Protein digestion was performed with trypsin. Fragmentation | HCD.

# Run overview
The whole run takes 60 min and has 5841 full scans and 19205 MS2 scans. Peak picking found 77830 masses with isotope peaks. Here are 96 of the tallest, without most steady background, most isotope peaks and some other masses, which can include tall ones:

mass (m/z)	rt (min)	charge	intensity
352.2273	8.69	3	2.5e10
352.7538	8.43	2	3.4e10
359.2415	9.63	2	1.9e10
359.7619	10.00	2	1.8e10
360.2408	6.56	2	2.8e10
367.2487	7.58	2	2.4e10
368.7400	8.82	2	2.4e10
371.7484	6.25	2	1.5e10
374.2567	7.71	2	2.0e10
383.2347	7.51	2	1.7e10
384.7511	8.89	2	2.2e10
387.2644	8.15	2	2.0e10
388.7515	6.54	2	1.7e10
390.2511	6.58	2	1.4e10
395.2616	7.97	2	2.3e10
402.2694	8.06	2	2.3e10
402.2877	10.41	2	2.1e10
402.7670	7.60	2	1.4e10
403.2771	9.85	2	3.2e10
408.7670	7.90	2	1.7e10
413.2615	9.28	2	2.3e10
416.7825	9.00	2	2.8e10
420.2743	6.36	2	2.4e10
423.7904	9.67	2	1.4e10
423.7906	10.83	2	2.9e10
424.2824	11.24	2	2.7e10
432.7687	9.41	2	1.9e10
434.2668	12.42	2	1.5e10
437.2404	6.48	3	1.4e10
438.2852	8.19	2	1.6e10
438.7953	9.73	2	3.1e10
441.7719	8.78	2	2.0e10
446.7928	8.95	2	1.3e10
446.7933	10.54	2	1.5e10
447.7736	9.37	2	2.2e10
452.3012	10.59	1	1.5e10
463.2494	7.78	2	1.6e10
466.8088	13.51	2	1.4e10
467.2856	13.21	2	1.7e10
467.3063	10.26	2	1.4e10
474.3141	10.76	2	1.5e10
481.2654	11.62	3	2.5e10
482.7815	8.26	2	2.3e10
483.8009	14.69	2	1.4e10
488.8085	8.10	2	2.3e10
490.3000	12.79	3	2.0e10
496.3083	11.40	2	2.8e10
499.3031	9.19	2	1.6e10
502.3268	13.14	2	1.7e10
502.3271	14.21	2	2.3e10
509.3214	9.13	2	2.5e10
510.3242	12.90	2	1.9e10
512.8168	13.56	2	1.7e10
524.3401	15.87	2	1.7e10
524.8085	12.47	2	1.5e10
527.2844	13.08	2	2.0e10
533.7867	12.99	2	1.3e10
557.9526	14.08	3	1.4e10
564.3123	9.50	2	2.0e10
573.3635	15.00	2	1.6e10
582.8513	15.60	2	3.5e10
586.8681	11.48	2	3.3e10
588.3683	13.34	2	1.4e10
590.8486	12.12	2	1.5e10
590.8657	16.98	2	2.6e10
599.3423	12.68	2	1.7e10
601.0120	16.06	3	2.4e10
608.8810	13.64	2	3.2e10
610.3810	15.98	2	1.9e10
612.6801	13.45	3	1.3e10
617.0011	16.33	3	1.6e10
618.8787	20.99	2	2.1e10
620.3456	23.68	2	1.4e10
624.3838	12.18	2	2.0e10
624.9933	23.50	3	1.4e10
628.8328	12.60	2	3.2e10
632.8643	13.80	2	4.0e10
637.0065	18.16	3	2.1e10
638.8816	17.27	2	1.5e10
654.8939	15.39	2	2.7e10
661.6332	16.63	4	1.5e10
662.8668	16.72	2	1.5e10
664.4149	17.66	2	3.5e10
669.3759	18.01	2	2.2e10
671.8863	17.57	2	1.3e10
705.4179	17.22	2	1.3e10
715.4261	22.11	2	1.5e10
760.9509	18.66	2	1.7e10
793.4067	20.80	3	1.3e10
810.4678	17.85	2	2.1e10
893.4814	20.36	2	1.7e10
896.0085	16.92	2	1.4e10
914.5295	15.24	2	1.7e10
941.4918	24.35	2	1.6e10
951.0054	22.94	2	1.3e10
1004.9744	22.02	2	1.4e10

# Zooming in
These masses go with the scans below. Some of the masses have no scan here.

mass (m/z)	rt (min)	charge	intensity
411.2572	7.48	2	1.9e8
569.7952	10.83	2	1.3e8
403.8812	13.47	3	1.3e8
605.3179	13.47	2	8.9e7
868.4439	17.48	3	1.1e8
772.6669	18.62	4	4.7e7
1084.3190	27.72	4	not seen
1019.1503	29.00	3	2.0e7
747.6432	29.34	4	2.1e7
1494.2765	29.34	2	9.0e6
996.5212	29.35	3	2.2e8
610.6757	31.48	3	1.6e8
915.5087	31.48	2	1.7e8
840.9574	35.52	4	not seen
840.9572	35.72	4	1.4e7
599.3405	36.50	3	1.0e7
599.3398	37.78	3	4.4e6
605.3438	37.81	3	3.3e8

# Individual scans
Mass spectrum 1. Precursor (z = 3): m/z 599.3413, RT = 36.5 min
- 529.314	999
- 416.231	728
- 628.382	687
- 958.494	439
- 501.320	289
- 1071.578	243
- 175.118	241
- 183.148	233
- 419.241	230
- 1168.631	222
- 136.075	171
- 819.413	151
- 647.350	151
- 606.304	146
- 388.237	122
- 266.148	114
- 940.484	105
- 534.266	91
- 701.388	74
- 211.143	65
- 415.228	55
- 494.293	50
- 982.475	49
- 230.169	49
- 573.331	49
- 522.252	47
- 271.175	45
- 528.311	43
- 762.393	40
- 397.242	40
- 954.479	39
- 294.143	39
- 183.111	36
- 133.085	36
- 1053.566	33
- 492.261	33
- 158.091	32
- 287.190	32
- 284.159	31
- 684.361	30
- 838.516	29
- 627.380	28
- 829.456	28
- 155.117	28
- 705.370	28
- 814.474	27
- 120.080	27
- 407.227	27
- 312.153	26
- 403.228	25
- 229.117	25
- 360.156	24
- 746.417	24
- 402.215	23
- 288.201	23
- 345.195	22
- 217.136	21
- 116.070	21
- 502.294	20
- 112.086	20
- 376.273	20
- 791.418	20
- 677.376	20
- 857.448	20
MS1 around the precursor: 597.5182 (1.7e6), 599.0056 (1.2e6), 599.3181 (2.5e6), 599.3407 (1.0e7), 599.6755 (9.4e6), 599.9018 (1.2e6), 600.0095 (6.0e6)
Match: [TMT6plex]-GELVPLET[Dehydrated]VLDMLR (good); [TMT6plex]-GELVPLE[Dehydrated]TVLDMLR (speculative)
Fragment annotation for the leading candidate:
  529.314 b3
  416.231 b2
  628.382 b4
  958.494 y8
  501.320 a3
  1071.578 y9
  175.118 y1
  183.148 int PL-CO
  419.241 y3
  1168.631 y10
  647.350 y5
  388.237 a2
  940.484 y8-H2O
  534.266 y4
  211.143 int PL
  415.228 y7^2
  230.169 tag ion
  271.175 y2-NH3
  294.143 int ET[Dehydrated]V-H2O
  183.111 int T[Dehydrated]V
  1053.566 y9-H2O
  158.091 y1-NH3
  287.190 b1
  838.516 b6
  829.456 y7
  155.117 int T[Dehydrated]V-CO
  312.153 int ET[Dehydrated]V
  229.117 int LD
  360.156 int LDM
  746.417 y6
  402.215 y3-NH3
  288.201 y2
  112.086 imm R-NH3

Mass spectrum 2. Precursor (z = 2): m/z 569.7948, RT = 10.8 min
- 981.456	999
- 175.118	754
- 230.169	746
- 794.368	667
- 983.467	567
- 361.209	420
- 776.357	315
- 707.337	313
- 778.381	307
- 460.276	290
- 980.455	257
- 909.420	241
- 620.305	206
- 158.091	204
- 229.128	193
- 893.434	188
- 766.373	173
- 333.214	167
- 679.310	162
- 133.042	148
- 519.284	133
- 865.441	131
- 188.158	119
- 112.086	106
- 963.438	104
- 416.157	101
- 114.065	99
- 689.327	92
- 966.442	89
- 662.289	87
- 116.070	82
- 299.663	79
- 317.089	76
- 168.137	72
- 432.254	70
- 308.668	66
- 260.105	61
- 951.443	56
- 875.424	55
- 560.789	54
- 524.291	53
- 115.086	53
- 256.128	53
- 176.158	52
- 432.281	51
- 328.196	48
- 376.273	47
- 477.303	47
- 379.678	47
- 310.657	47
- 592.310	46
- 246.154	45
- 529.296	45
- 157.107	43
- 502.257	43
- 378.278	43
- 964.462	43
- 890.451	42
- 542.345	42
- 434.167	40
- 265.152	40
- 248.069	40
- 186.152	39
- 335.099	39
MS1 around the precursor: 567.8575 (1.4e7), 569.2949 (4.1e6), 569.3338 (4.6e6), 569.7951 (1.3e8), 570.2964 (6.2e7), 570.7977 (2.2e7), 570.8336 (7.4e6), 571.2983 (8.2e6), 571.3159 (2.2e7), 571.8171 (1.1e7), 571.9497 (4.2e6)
Match: [TMT6plex]-MVC[Carbamidomethyl]SSVAR (firm)
Fragment annotation:
  175.118 y1
  230.169 tag ion
  794.368 b5
  361.209 b1
  776.357 b5-H2O
  707.337 b4
  778.381 y7
  460.276 b2
  620.305 b3
  158.091 y1-NH3
  229.128 y2-NH3
  893.434 b6
  766.373 a5
  333.214 a1
  679.310 y6
  133.042 imm C(cam)
  519.284 y5
  865.441 a6
  112.086 imm R-NH3
  689.327 b4-H2O
  662.289 y6-NH3
  317.089 int C[Carbamidomethyl]SS-H2O
  432.254 y4
  260.105 int VC[Carbamidomethyl]
  875.424 b6-H2O
  560.789 precursor-H2O^2
  432.281 a2
  328.196 y3-NH3
  592.310 a3
  246.154 y2
  157.107 y1-H2O
  502.257 y5-NH3
  434.167 int VC[Carbamidomethyl]SS
  248.069 int C[Carbamidomethyl]S
  335.099 int C[Carbamidomethyl]SS

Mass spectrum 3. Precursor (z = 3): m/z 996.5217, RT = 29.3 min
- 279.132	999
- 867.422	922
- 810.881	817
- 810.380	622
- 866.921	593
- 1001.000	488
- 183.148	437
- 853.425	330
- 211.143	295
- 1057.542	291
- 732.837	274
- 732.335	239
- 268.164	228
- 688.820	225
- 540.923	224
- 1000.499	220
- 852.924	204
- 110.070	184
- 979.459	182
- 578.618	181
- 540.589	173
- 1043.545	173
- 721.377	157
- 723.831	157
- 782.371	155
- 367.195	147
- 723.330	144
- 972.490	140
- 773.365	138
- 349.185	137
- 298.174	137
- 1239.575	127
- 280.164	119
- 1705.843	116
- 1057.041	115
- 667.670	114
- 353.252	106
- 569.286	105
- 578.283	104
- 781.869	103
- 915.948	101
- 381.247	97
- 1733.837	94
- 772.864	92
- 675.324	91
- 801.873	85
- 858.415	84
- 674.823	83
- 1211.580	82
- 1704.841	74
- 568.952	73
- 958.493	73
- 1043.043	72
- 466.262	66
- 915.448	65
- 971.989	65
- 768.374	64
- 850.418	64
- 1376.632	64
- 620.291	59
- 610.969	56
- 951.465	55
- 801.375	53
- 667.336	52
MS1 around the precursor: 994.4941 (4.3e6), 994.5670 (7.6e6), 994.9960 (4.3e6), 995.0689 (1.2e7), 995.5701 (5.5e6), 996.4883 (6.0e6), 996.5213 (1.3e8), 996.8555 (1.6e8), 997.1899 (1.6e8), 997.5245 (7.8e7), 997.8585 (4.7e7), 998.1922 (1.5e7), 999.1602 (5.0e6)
Match: [TMT6plex]-YRGDEEPYHSVGLPIGLPLSSVIPY (firm)
Fragment annotation:
  279.132 y2
  867.422 b13^2 isotope
  810.881 b12^2 isotope
  810.380 b12^2
  866.921 b13^2
  1001.000 b16^2 isotope
  732.837 b10^2 isotope
  732.335 b10^2
  268.164 int GLP
  688.820 b9^2
  1000.499 b16^2
  110.070 imm H
  979.459 b6
  721.377 b4
  723.831 b10-H2O^2 isotope
  782.371 b11^2 isotope
  723.330 b10-H2O^2
  972.490 b15^2 isotope
  773.365 b11-H2O^2 isotope
  298.174 int PLS
  1239.575 b8
  280.164 int PLS-H2O
  1057.041 b17^2
  781.869 b11^2
  915.948 b14^2 isotope
  381.247 int GLPI
  772.864 b11-H2O^2
  801.873 b12-NH3^2
  858.415 b13-NH3^2
  1211.580 a8
  915.448 b14^2
  971.989 b15^2
  850.418 b5
  1376.632 b9
  620.291 b8^2
  951.465 a6
  801.375 b12-H2O^2

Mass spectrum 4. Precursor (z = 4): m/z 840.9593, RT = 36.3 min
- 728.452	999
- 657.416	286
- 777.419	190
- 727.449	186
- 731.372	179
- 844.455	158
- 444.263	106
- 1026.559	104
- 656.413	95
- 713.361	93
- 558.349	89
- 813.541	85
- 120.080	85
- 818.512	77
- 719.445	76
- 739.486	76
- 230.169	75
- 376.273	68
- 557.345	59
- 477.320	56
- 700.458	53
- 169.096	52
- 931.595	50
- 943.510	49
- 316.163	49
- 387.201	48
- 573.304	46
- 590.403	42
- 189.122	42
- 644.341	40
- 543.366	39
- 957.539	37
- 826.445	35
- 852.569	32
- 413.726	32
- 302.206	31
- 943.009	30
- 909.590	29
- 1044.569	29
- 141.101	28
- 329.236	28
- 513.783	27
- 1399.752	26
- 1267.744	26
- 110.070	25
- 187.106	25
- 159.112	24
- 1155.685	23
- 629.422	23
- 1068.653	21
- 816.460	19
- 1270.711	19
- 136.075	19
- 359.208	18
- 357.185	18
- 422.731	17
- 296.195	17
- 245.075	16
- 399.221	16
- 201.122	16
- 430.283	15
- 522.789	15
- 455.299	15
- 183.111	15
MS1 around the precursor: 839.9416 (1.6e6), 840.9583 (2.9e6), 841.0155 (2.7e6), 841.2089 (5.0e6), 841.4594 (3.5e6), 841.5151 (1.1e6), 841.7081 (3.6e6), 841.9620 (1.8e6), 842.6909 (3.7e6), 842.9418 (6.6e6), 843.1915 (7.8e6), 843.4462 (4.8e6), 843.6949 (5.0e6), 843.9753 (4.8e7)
Match: [TMT6plex]-EVDASLLSVVSFPAFAVEDSHLVELTK[TMT6plex] (tentative); [TMT6plex]-EVDASLLSVVSFPAFAVEDSHLVEITK[TMT6plex] (tentative)
Fragment annotation for the leading candidate:
  731.372 b5
  844.455 b6
  1026.559 b8-H2O
  713.361 b5-H2O
  120.080 imm F
  818.512 y5
  719.445 y4
  230.169 tag ion
  376.273 y1
  477.320 y2
  931.595 y6
  943.510 y15^2 isotope
  316.163 int FPA
  387.201 int PAFA
  573.304 b3
  590.403 y3
  644.341 b4
  957.539 b7
  826.445 b6-H2O
  943.009 y15^2
  1044.569 b8
  1399.752 y10
  110.070 imm H
  1155.685 y8
  1068.653 y7
  816.460 a6
  1270.711 y9
  359.208 b1
  430.283 a2

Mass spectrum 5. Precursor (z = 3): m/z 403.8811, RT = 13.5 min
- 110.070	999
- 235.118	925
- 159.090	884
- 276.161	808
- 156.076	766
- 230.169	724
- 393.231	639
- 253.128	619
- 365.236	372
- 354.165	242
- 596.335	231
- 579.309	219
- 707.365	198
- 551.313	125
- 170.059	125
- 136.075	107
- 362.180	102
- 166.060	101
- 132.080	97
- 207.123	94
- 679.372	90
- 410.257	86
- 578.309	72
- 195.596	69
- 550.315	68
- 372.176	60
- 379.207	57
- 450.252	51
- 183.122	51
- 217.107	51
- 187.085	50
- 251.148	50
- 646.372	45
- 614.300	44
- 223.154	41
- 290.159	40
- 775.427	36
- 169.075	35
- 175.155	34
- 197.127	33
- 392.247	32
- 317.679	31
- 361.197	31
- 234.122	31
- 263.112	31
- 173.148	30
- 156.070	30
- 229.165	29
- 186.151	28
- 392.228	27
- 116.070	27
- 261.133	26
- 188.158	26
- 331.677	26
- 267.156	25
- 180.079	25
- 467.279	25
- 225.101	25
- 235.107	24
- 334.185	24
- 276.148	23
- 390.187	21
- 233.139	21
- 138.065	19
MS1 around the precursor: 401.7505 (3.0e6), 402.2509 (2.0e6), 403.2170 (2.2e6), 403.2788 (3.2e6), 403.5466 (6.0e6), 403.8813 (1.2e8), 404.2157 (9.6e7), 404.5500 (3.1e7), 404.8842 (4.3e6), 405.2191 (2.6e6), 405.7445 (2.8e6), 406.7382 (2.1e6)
Match: [TMT6plex]-YWQIHPH (firm)
Fragment annotation:
  110.070 imm H
  235.118 y2-H2O
  159.090 imm W
  156.076 y1
  230.169 tag ion
  393.231 b1
  253.128 y2
  365.236 a1
  579.309 b2
  707.365 b3
  551.313 a2
  136.075 imm Y
  679.372 a3
  195.596 y3^2
  372.176 y3-H2O
  379.207 int QIH
  251.148 int IH
  614.300 y5-NH3
  223.154 int IH-CO
  390.187 y3
  138.065 y1-H2O

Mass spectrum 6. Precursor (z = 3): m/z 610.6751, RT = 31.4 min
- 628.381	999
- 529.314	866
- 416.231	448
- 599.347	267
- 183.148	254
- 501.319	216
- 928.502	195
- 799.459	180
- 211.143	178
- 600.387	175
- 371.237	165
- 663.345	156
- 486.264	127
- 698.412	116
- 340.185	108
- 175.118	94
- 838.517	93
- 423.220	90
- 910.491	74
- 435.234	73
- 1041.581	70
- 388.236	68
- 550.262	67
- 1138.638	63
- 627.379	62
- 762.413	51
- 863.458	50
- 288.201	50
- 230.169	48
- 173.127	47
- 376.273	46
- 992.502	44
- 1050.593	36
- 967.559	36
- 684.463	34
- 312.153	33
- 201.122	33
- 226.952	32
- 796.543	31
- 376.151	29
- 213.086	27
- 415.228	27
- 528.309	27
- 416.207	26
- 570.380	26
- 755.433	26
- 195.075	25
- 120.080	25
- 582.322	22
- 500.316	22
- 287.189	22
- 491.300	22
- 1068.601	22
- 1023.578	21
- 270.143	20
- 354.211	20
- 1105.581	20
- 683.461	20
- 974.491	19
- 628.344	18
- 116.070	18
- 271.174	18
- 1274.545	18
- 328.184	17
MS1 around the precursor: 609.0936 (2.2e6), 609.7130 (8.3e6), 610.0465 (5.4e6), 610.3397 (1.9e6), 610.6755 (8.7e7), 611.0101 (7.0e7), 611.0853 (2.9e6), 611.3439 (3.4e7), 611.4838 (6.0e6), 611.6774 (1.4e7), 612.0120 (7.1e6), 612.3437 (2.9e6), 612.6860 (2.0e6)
Against scan 1, this peptide measures about 34.00 Da heavier. The peaks in common include that scan's b1, b2, b3, b4, b6, y1 and y2. Moved by the same mass: scan 1's y7 to 863.458, y8 to 992.502, y9 to 1105.581.
Match: [TMT6plex]-GELVPLETVLDM[Oxidation]LR (firm)
Fragment annotation:
  628.381 b4
  529.314 b3
  416.231 b2
  599.347 y5-CH4SO
  183.148 int PL-CO
  501.319 a3
  928.502 y8-CH4SO
  799.459 y7-CH4SO
  211.143 int PL
  600.387 a4
  371.237 y3-CH4SO
  663.345 y5
  486.264 y4-CH4SO
  698.412 y6-CH4SO
  340.185 int PLE
  175.118 y1
  838.517 b6
  435.234 y3
  1041.581 y9-CH4SO
  388.236 a2
  550.262 y4
  1138.638 y10-CH4SO
  762.413 y6
  863.458 y7
  288.201 y2
  230.169 tag ion
  173.127 int TV-CO
  992.502 y8
  1050.593 b8-H2O
  967.559 b7
  201.122 int TV
  376.151 int LDM[Oxidation]
  287.189 b1
  1068.601 b8
  1105.581 y9
  974.491 y8-H2O
  271.174 y2-NH3
  328.184 int VLD

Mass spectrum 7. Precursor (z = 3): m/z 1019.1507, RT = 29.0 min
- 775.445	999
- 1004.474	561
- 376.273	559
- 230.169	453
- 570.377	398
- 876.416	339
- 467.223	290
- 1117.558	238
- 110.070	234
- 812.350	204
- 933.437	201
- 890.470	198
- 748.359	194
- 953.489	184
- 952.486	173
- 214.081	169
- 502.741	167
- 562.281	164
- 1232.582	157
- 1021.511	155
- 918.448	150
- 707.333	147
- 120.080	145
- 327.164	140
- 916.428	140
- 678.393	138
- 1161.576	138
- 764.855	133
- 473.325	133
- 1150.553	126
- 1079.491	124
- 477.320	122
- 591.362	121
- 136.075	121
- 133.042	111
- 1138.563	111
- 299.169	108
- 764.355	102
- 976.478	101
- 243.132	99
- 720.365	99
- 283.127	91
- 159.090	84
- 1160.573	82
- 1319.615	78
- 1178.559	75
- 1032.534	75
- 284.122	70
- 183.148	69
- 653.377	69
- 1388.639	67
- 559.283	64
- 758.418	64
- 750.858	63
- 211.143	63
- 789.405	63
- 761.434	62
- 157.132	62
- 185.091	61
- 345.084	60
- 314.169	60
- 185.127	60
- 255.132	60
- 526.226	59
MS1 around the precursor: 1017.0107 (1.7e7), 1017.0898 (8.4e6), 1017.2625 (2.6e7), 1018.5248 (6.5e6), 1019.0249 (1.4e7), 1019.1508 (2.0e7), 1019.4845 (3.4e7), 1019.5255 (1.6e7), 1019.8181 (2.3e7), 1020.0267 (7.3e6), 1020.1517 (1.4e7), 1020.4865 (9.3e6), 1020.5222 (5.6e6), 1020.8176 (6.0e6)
Match: [TMT6plex]-MSNWQGAIDSC[Carbamidomethyl]LEALEMDPSNTK[TMT6plex] (firm)
Fragment annotation:
  775.445 y5
  1004.474 b7
  376.273 y1
  230.169 tag ion
  876.416 b5
  1117.558 b8
  933.437 b6
  890.470 y6
  748.359 b4
  502.741 y7-NH3^2
  562.281 b3
  1232.582 b9
  1021.511 y7
  678.393 y4
  1150.553 y8
  477.320 y2
  591.362 y3
  133.042 imm C(cam)
  976.478 a7
  243.132 int LE
  720.365 a4
  159.090 imm W
  1319.615 b10
  758.418 y5-NH3
  157.132 int AI-CO
  185.091 int PS
  314.169 int LEA
  185.127 int AI

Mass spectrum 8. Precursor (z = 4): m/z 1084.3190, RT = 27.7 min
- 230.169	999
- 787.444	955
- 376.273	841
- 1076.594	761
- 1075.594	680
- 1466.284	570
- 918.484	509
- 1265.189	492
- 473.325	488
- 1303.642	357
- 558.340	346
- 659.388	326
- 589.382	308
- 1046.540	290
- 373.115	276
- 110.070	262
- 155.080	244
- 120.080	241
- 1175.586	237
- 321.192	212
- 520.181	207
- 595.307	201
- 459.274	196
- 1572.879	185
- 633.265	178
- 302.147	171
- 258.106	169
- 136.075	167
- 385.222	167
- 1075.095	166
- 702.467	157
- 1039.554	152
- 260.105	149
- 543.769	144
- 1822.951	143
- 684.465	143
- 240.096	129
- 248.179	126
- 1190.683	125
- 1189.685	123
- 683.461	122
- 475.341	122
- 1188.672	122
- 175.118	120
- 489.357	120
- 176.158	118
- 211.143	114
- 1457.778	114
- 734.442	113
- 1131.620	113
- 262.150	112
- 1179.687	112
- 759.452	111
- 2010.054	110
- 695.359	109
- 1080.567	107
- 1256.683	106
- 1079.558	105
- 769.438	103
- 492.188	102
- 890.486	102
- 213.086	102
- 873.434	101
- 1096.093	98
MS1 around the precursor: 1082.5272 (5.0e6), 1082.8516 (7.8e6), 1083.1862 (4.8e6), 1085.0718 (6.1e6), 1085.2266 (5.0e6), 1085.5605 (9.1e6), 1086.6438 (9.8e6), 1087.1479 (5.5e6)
Match: [TMT6plex]-TQVTQMQEQVPGFTPGLAILQVGDRDDSNLYINVK[TMT6plex] at M+1 (firm)
Fragment annotation:
  230.169 tag ion
  787.444 b5
  376.273 y1
  1466.284 y25^2
  918.484 b6
  1265.189 y21^2
  1303.642 b9
  558.340 b3
  659.388 b4
  589.382 y3
  1046.540 b7
  155.080 int PG
  120.080 imm F
  1175.586 b8
  459.274 b2
  302.147 int PGF
  258.106 int QE
  136.075 imm Y
  702.467 y4
  1039.554 y16^2
  260.105 int QM
  240.096 int QE-H2O
  475.341 y2
  1457.778 y25-NH3^2
  1131.620 y18^2
  1179.687 y8
  759.452 a5
  1256.683 y21-NH3^2
  769.438 b5-H2O
  890.486 a6
  1096.093 y17^2

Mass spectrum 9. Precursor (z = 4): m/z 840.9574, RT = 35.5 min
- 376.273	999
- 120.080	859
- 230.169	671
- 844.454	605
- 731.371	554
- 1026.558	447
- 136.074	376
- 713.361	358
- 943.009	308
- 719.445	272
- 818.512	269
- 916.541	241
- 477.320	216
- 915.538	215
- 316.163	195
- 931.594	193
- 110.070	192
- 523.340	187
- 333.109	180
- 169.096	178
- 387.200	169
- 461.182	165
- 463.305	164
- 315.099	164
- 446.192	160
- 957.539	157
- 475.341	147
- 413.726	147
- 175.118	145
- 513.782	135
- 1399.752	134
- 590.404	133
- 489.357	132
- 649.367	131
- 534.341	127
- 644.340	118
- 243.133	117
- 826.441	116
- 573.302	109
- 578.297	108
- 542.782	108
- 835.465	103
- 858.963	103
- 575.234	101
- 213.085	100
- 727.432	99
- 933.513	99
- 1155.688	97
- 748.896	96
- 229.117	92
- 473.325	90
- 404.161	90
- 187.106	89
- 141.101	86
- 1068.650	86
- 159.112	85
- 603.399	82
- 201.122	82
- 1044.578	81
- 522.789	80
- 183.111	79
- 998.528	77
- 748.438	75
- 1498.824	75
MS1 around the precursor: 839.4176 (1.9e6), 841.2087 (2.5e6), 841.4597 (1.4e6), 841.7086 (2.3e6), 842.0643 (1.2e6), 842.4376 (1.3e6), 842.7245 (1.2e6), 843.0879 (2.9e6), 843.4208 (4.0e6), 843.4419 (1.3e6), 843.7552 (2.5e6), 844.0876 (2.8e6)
Match: [TMT6plex]-EVDASLLSVVSFPAFAVEDSHLVELTK[TMT6plex] (tentative); [TMT6plex]-EVDASLLSVVSFPAFAVEDSHLVEITK[TMT6plex] (tentative)
Fragment annotation for the leading candidate:
  376.273 y1
  120.080 imm F
  230.169 tag ion
  844.454 b6
  731.371 b5
  1026.558 b8-H2O
  713.361 b5-H2O
  943.009 y15^2
  719.445 y4
  818.512 y5
  477.320 y2
  316.163 int FPA
  931.594 y6
  110.070 imm H
  169.096 int PA
  387.200 int PAFA
  957.539 b7
  1399.752 y10
  590.404 y3
  644.340 b4
  243.133 int EL
  826.441 b6-H2O
  573.302 b3
  858.963 y13^2
  1155.688 y8
  229.117 int VE
  187.106 int SV
  141.101 int PA-CO
  1068.650 y7
  159.112 int SV-CO
  201.122 int SL
  1044.578 b8
  183.111 int SL-H2O
  1498.824 y11

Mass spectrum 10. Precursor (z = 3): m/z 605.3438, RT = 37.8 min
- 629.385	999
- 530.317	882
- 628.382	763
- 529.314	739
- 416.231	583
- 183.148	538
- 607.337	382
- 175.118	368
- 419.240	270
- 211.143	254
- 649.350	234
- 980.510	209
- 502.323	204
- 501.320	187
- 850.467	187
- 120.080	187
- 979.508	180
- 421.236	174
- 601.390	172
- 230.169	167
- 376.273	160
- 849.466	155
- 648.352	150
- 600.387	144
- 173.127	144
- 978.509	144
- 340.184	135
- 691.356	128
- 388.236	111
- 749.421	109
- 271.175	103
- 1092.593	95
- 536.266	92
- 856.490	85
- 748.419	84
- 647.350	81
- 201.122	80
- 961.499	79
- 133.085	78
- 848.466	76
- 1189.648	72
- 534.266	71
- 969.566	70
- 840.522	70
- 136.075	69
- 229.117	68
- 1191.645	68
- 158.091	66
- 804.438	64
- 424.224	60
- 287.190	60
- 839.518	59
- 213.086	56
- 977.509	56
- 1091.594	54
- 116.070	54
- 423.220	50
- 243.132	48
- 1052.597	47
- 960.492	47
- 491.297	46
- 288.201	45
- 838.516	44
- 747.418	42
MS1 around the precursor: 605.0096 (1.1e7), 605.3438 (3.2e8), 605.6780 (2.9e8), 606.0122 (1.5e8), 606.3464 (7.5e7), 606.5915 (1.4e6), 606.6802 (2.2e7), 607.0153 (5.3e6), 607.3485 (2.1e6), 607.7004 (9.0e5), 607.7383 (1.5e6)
Compared with scan 6, the neutral mass is about 15.99 Da lighter. Recurring here: scan 6's b1, b2, b3, b4, b6, y1 and y2. Shifted by that mass: scan 6's y3 to 419.240, y4 to 534.266, y5 to 647.350.
Match: [TMT6plex]-GELVPLETVLDMLR (firm)
Fragment annotation:
  628.382 b4
  529.314 b3
  416.231 b2
  175.118 y1
  419.240 y3
  501.320 a3
  230.169 tag ion
  600.387 a4
  340.184 int PLE
  388.236 a2
  271.175 y2-NH3
  647.350 y5
  534.266 y4
  158.091 y1-NH3
  287.190 b1
  288.201 y2
  838.516 b6

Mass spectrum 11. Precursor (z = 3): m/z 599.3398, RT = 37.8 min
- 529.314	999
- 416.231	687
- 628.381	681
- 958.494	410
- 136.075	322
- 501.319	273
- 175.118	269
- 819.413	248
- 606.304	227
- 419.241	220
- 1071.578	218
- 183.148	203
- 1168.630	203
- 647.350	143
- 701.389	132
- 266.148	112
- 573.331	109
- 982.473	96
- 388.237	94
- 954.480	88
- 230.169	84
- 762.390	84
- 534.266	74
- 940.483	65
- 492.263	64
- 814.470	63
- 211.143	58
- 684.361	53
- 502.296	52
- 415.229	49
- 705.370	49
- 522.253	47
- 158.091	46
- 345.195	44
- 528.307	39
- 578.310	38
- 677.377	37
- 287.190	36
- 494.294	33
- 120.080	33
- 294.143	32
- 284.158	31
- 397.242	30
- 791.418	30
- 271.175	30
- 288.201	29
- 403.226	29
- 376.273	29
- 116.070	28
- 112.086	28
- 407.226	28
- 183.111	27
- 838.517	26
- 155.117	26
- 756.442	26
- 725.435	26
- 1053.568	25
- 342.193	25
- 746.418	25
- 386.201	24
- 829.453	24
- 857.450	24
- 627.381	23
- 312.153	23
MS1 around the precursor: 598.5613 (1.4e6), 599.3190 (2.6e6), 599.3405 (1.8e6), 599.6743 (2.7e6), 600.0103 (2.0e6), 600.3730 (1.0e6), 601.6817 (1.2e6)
The same precursor as scan 1. Recurring here: scan 1's y4, y5, y6, y7, y7^2, y8, y9 and y10.
Match: [TMT6plex]-GELVPLET[Dehydrated]VLDMLR (good); [TMT6plex]-GELVPLE[Dehydrated]TVLDMLR (speculative)
Fragment annotation for the leading candidate:
  529.314 b3
  416.231 b2
  628.381 b4
  958.494 y8
  501.319 a3
  175.118 y1
  419.241 y3
  1071.578 y9
  183.148 int PL-CO
  1168.630 y10
  647.350 y5
  388.237 a2
  230.169 tag ion
  534.266 y4
  940.483 y8-H2O
  211.143 int PL
  415.229 y7^2
  158.091 y1-NH3
  287.190 b1
  294.143 int ET[Dehydrated]V-H2O
  271.175 y2-NH3
  288.201 y2
  112.086 imm R-NH3
  183.111 int T[Dehydrated]V
  838.517 b6
  155.117 int T[Dehydrated]V-CO
  725.435 b5
  1053.568 y9-H2O
  746.418 y6
  829.453 y7
  312.153 int ET[Dehydrated]V

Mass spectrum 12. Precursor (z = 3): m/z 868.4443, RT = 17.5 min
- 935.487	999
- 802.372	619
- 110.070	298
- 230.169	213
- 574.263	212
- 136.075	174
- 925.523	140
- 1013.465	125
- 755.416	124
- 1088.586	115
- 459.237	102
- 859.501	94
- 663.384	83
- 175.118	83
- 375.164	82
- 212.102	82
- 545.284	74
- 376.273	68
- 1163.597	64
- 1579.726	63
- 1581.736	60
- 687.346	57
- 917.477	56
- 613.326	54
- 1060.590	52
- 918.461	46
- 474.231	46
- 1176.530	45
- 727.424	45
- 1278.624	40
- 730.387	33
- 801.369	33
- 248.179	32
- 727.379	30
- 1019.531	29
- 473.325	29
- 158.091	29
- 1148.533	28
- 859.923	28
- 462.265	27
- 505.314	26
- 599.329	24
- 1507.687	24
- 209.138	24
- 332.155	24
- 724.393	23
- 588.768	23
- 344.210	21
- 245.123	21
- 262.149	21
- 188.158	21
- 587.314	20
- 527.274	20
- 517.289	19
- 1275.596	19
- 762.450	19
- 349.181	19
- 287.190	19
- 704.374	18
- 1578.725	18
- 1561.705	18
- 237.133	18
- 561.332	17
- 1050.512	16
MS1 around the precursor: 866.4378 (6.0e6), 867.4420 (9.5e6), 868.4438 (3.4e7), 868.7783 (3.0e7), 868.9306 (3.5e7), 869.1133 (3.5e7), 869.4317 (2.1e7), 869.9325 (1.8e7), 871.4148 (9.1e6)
Match: [TMT6plex]-NGGSPIIGYHVEMC[Carbamidomethyl]PVGTEK[TMT6plex] (firm)
Fragment annotation:
  110.070 imm H
  230.169 tag ion
  136.075 imm Y
  925.523 b8
  755.416 b6
  1088.586 b9
  859.501 y6
  663.384 y4
  545.284 b4
  376.273 y1
  613.326 b10^2
  1060.590 a9
  727.424 a6
  727.379 b12^2
  1019.531 y7
  505.314 y2
  344.210 b1
  527.274 b4-H2O
  517.289 a4
  762.450 y5
Apparently also in the isolation window: [TMT6plex]-GGDDLDPNYVLSSR (2+), giving y1 175.118, y2 262.149, y3 349.181, b3 459.237, y4 462.265, y5 561.332, b4 574.263, b5 687.346, y6 724.393, b6 802.372, y8 935.487, b8 1013.465, y9 1050.512, y10 1163.597, b9 1176.530, b10 1275.596, y11 1278.624

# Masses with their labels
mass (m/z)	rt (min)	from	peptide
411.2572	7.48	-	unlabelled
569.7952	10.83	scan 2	[TMT6plex]-MVC[Carbamidomethyl]SSVAR
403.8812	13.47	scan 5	[TMT6plex]-YWQIHPH
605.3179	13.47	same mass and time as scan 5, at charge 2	[TMT6plex]-YWQIHPH
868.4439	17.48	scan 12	[TMT6plex]-NGGSPIIGYHVEMC[Carbamidomethyl]PVGTEK[TMT6plex]
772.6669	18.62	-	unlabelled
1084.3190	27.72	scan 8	[TMT6plex]-TQVTQMQEQVPGFTPGLAILQVGDRDDSNLYINVK[TMT6plex] at M+1
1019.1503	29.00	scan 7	[TMT6plex]-MSNWQGAIDSC[Carbamidomethyl]LEALEMDPSNTK[TMT6plex]
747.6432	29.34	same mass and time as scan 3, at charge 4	[TMT6plex]-YRGDEEPYHSVGLPIGLPLSSVIPY
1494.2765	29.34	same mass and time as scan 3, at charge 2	[TMT6plex]-YRGDEEPYHSVGLPIGLPLSSVIPY
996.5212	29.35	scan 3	[TMT6plex]-YRGDEEPYHSVGLPIGLPLSSVIPY
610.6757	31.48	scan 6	[TMT6plex]-GELVPLETVLDM[Oxidation]LR
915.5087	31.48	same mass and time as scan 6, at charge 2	[TMT6plex]-GELVPLETVLDM[Oxidation]LR
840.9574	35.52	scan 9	[TMT6plex]-EVDASLLSVVSFPAFAVEDSHLVELTK[TMT6plex] (I or L uncertain)
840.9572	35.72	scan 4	[TMT6plex]-EVDASLLSVVSFPAFAVEDSHLVELTK[TMT6plex] (I or L uncertain)
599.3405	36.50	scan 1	[TMT6plex]-GELVPLET[Dehydrated]VLDMLR (site uncertain)
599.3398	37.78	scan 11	[TMT6plex]-GELVPLET[Dehydrated]VLDMLR (site uncertain)
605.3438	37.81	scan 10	[TMT6plex]-GELVPLETVLDMLR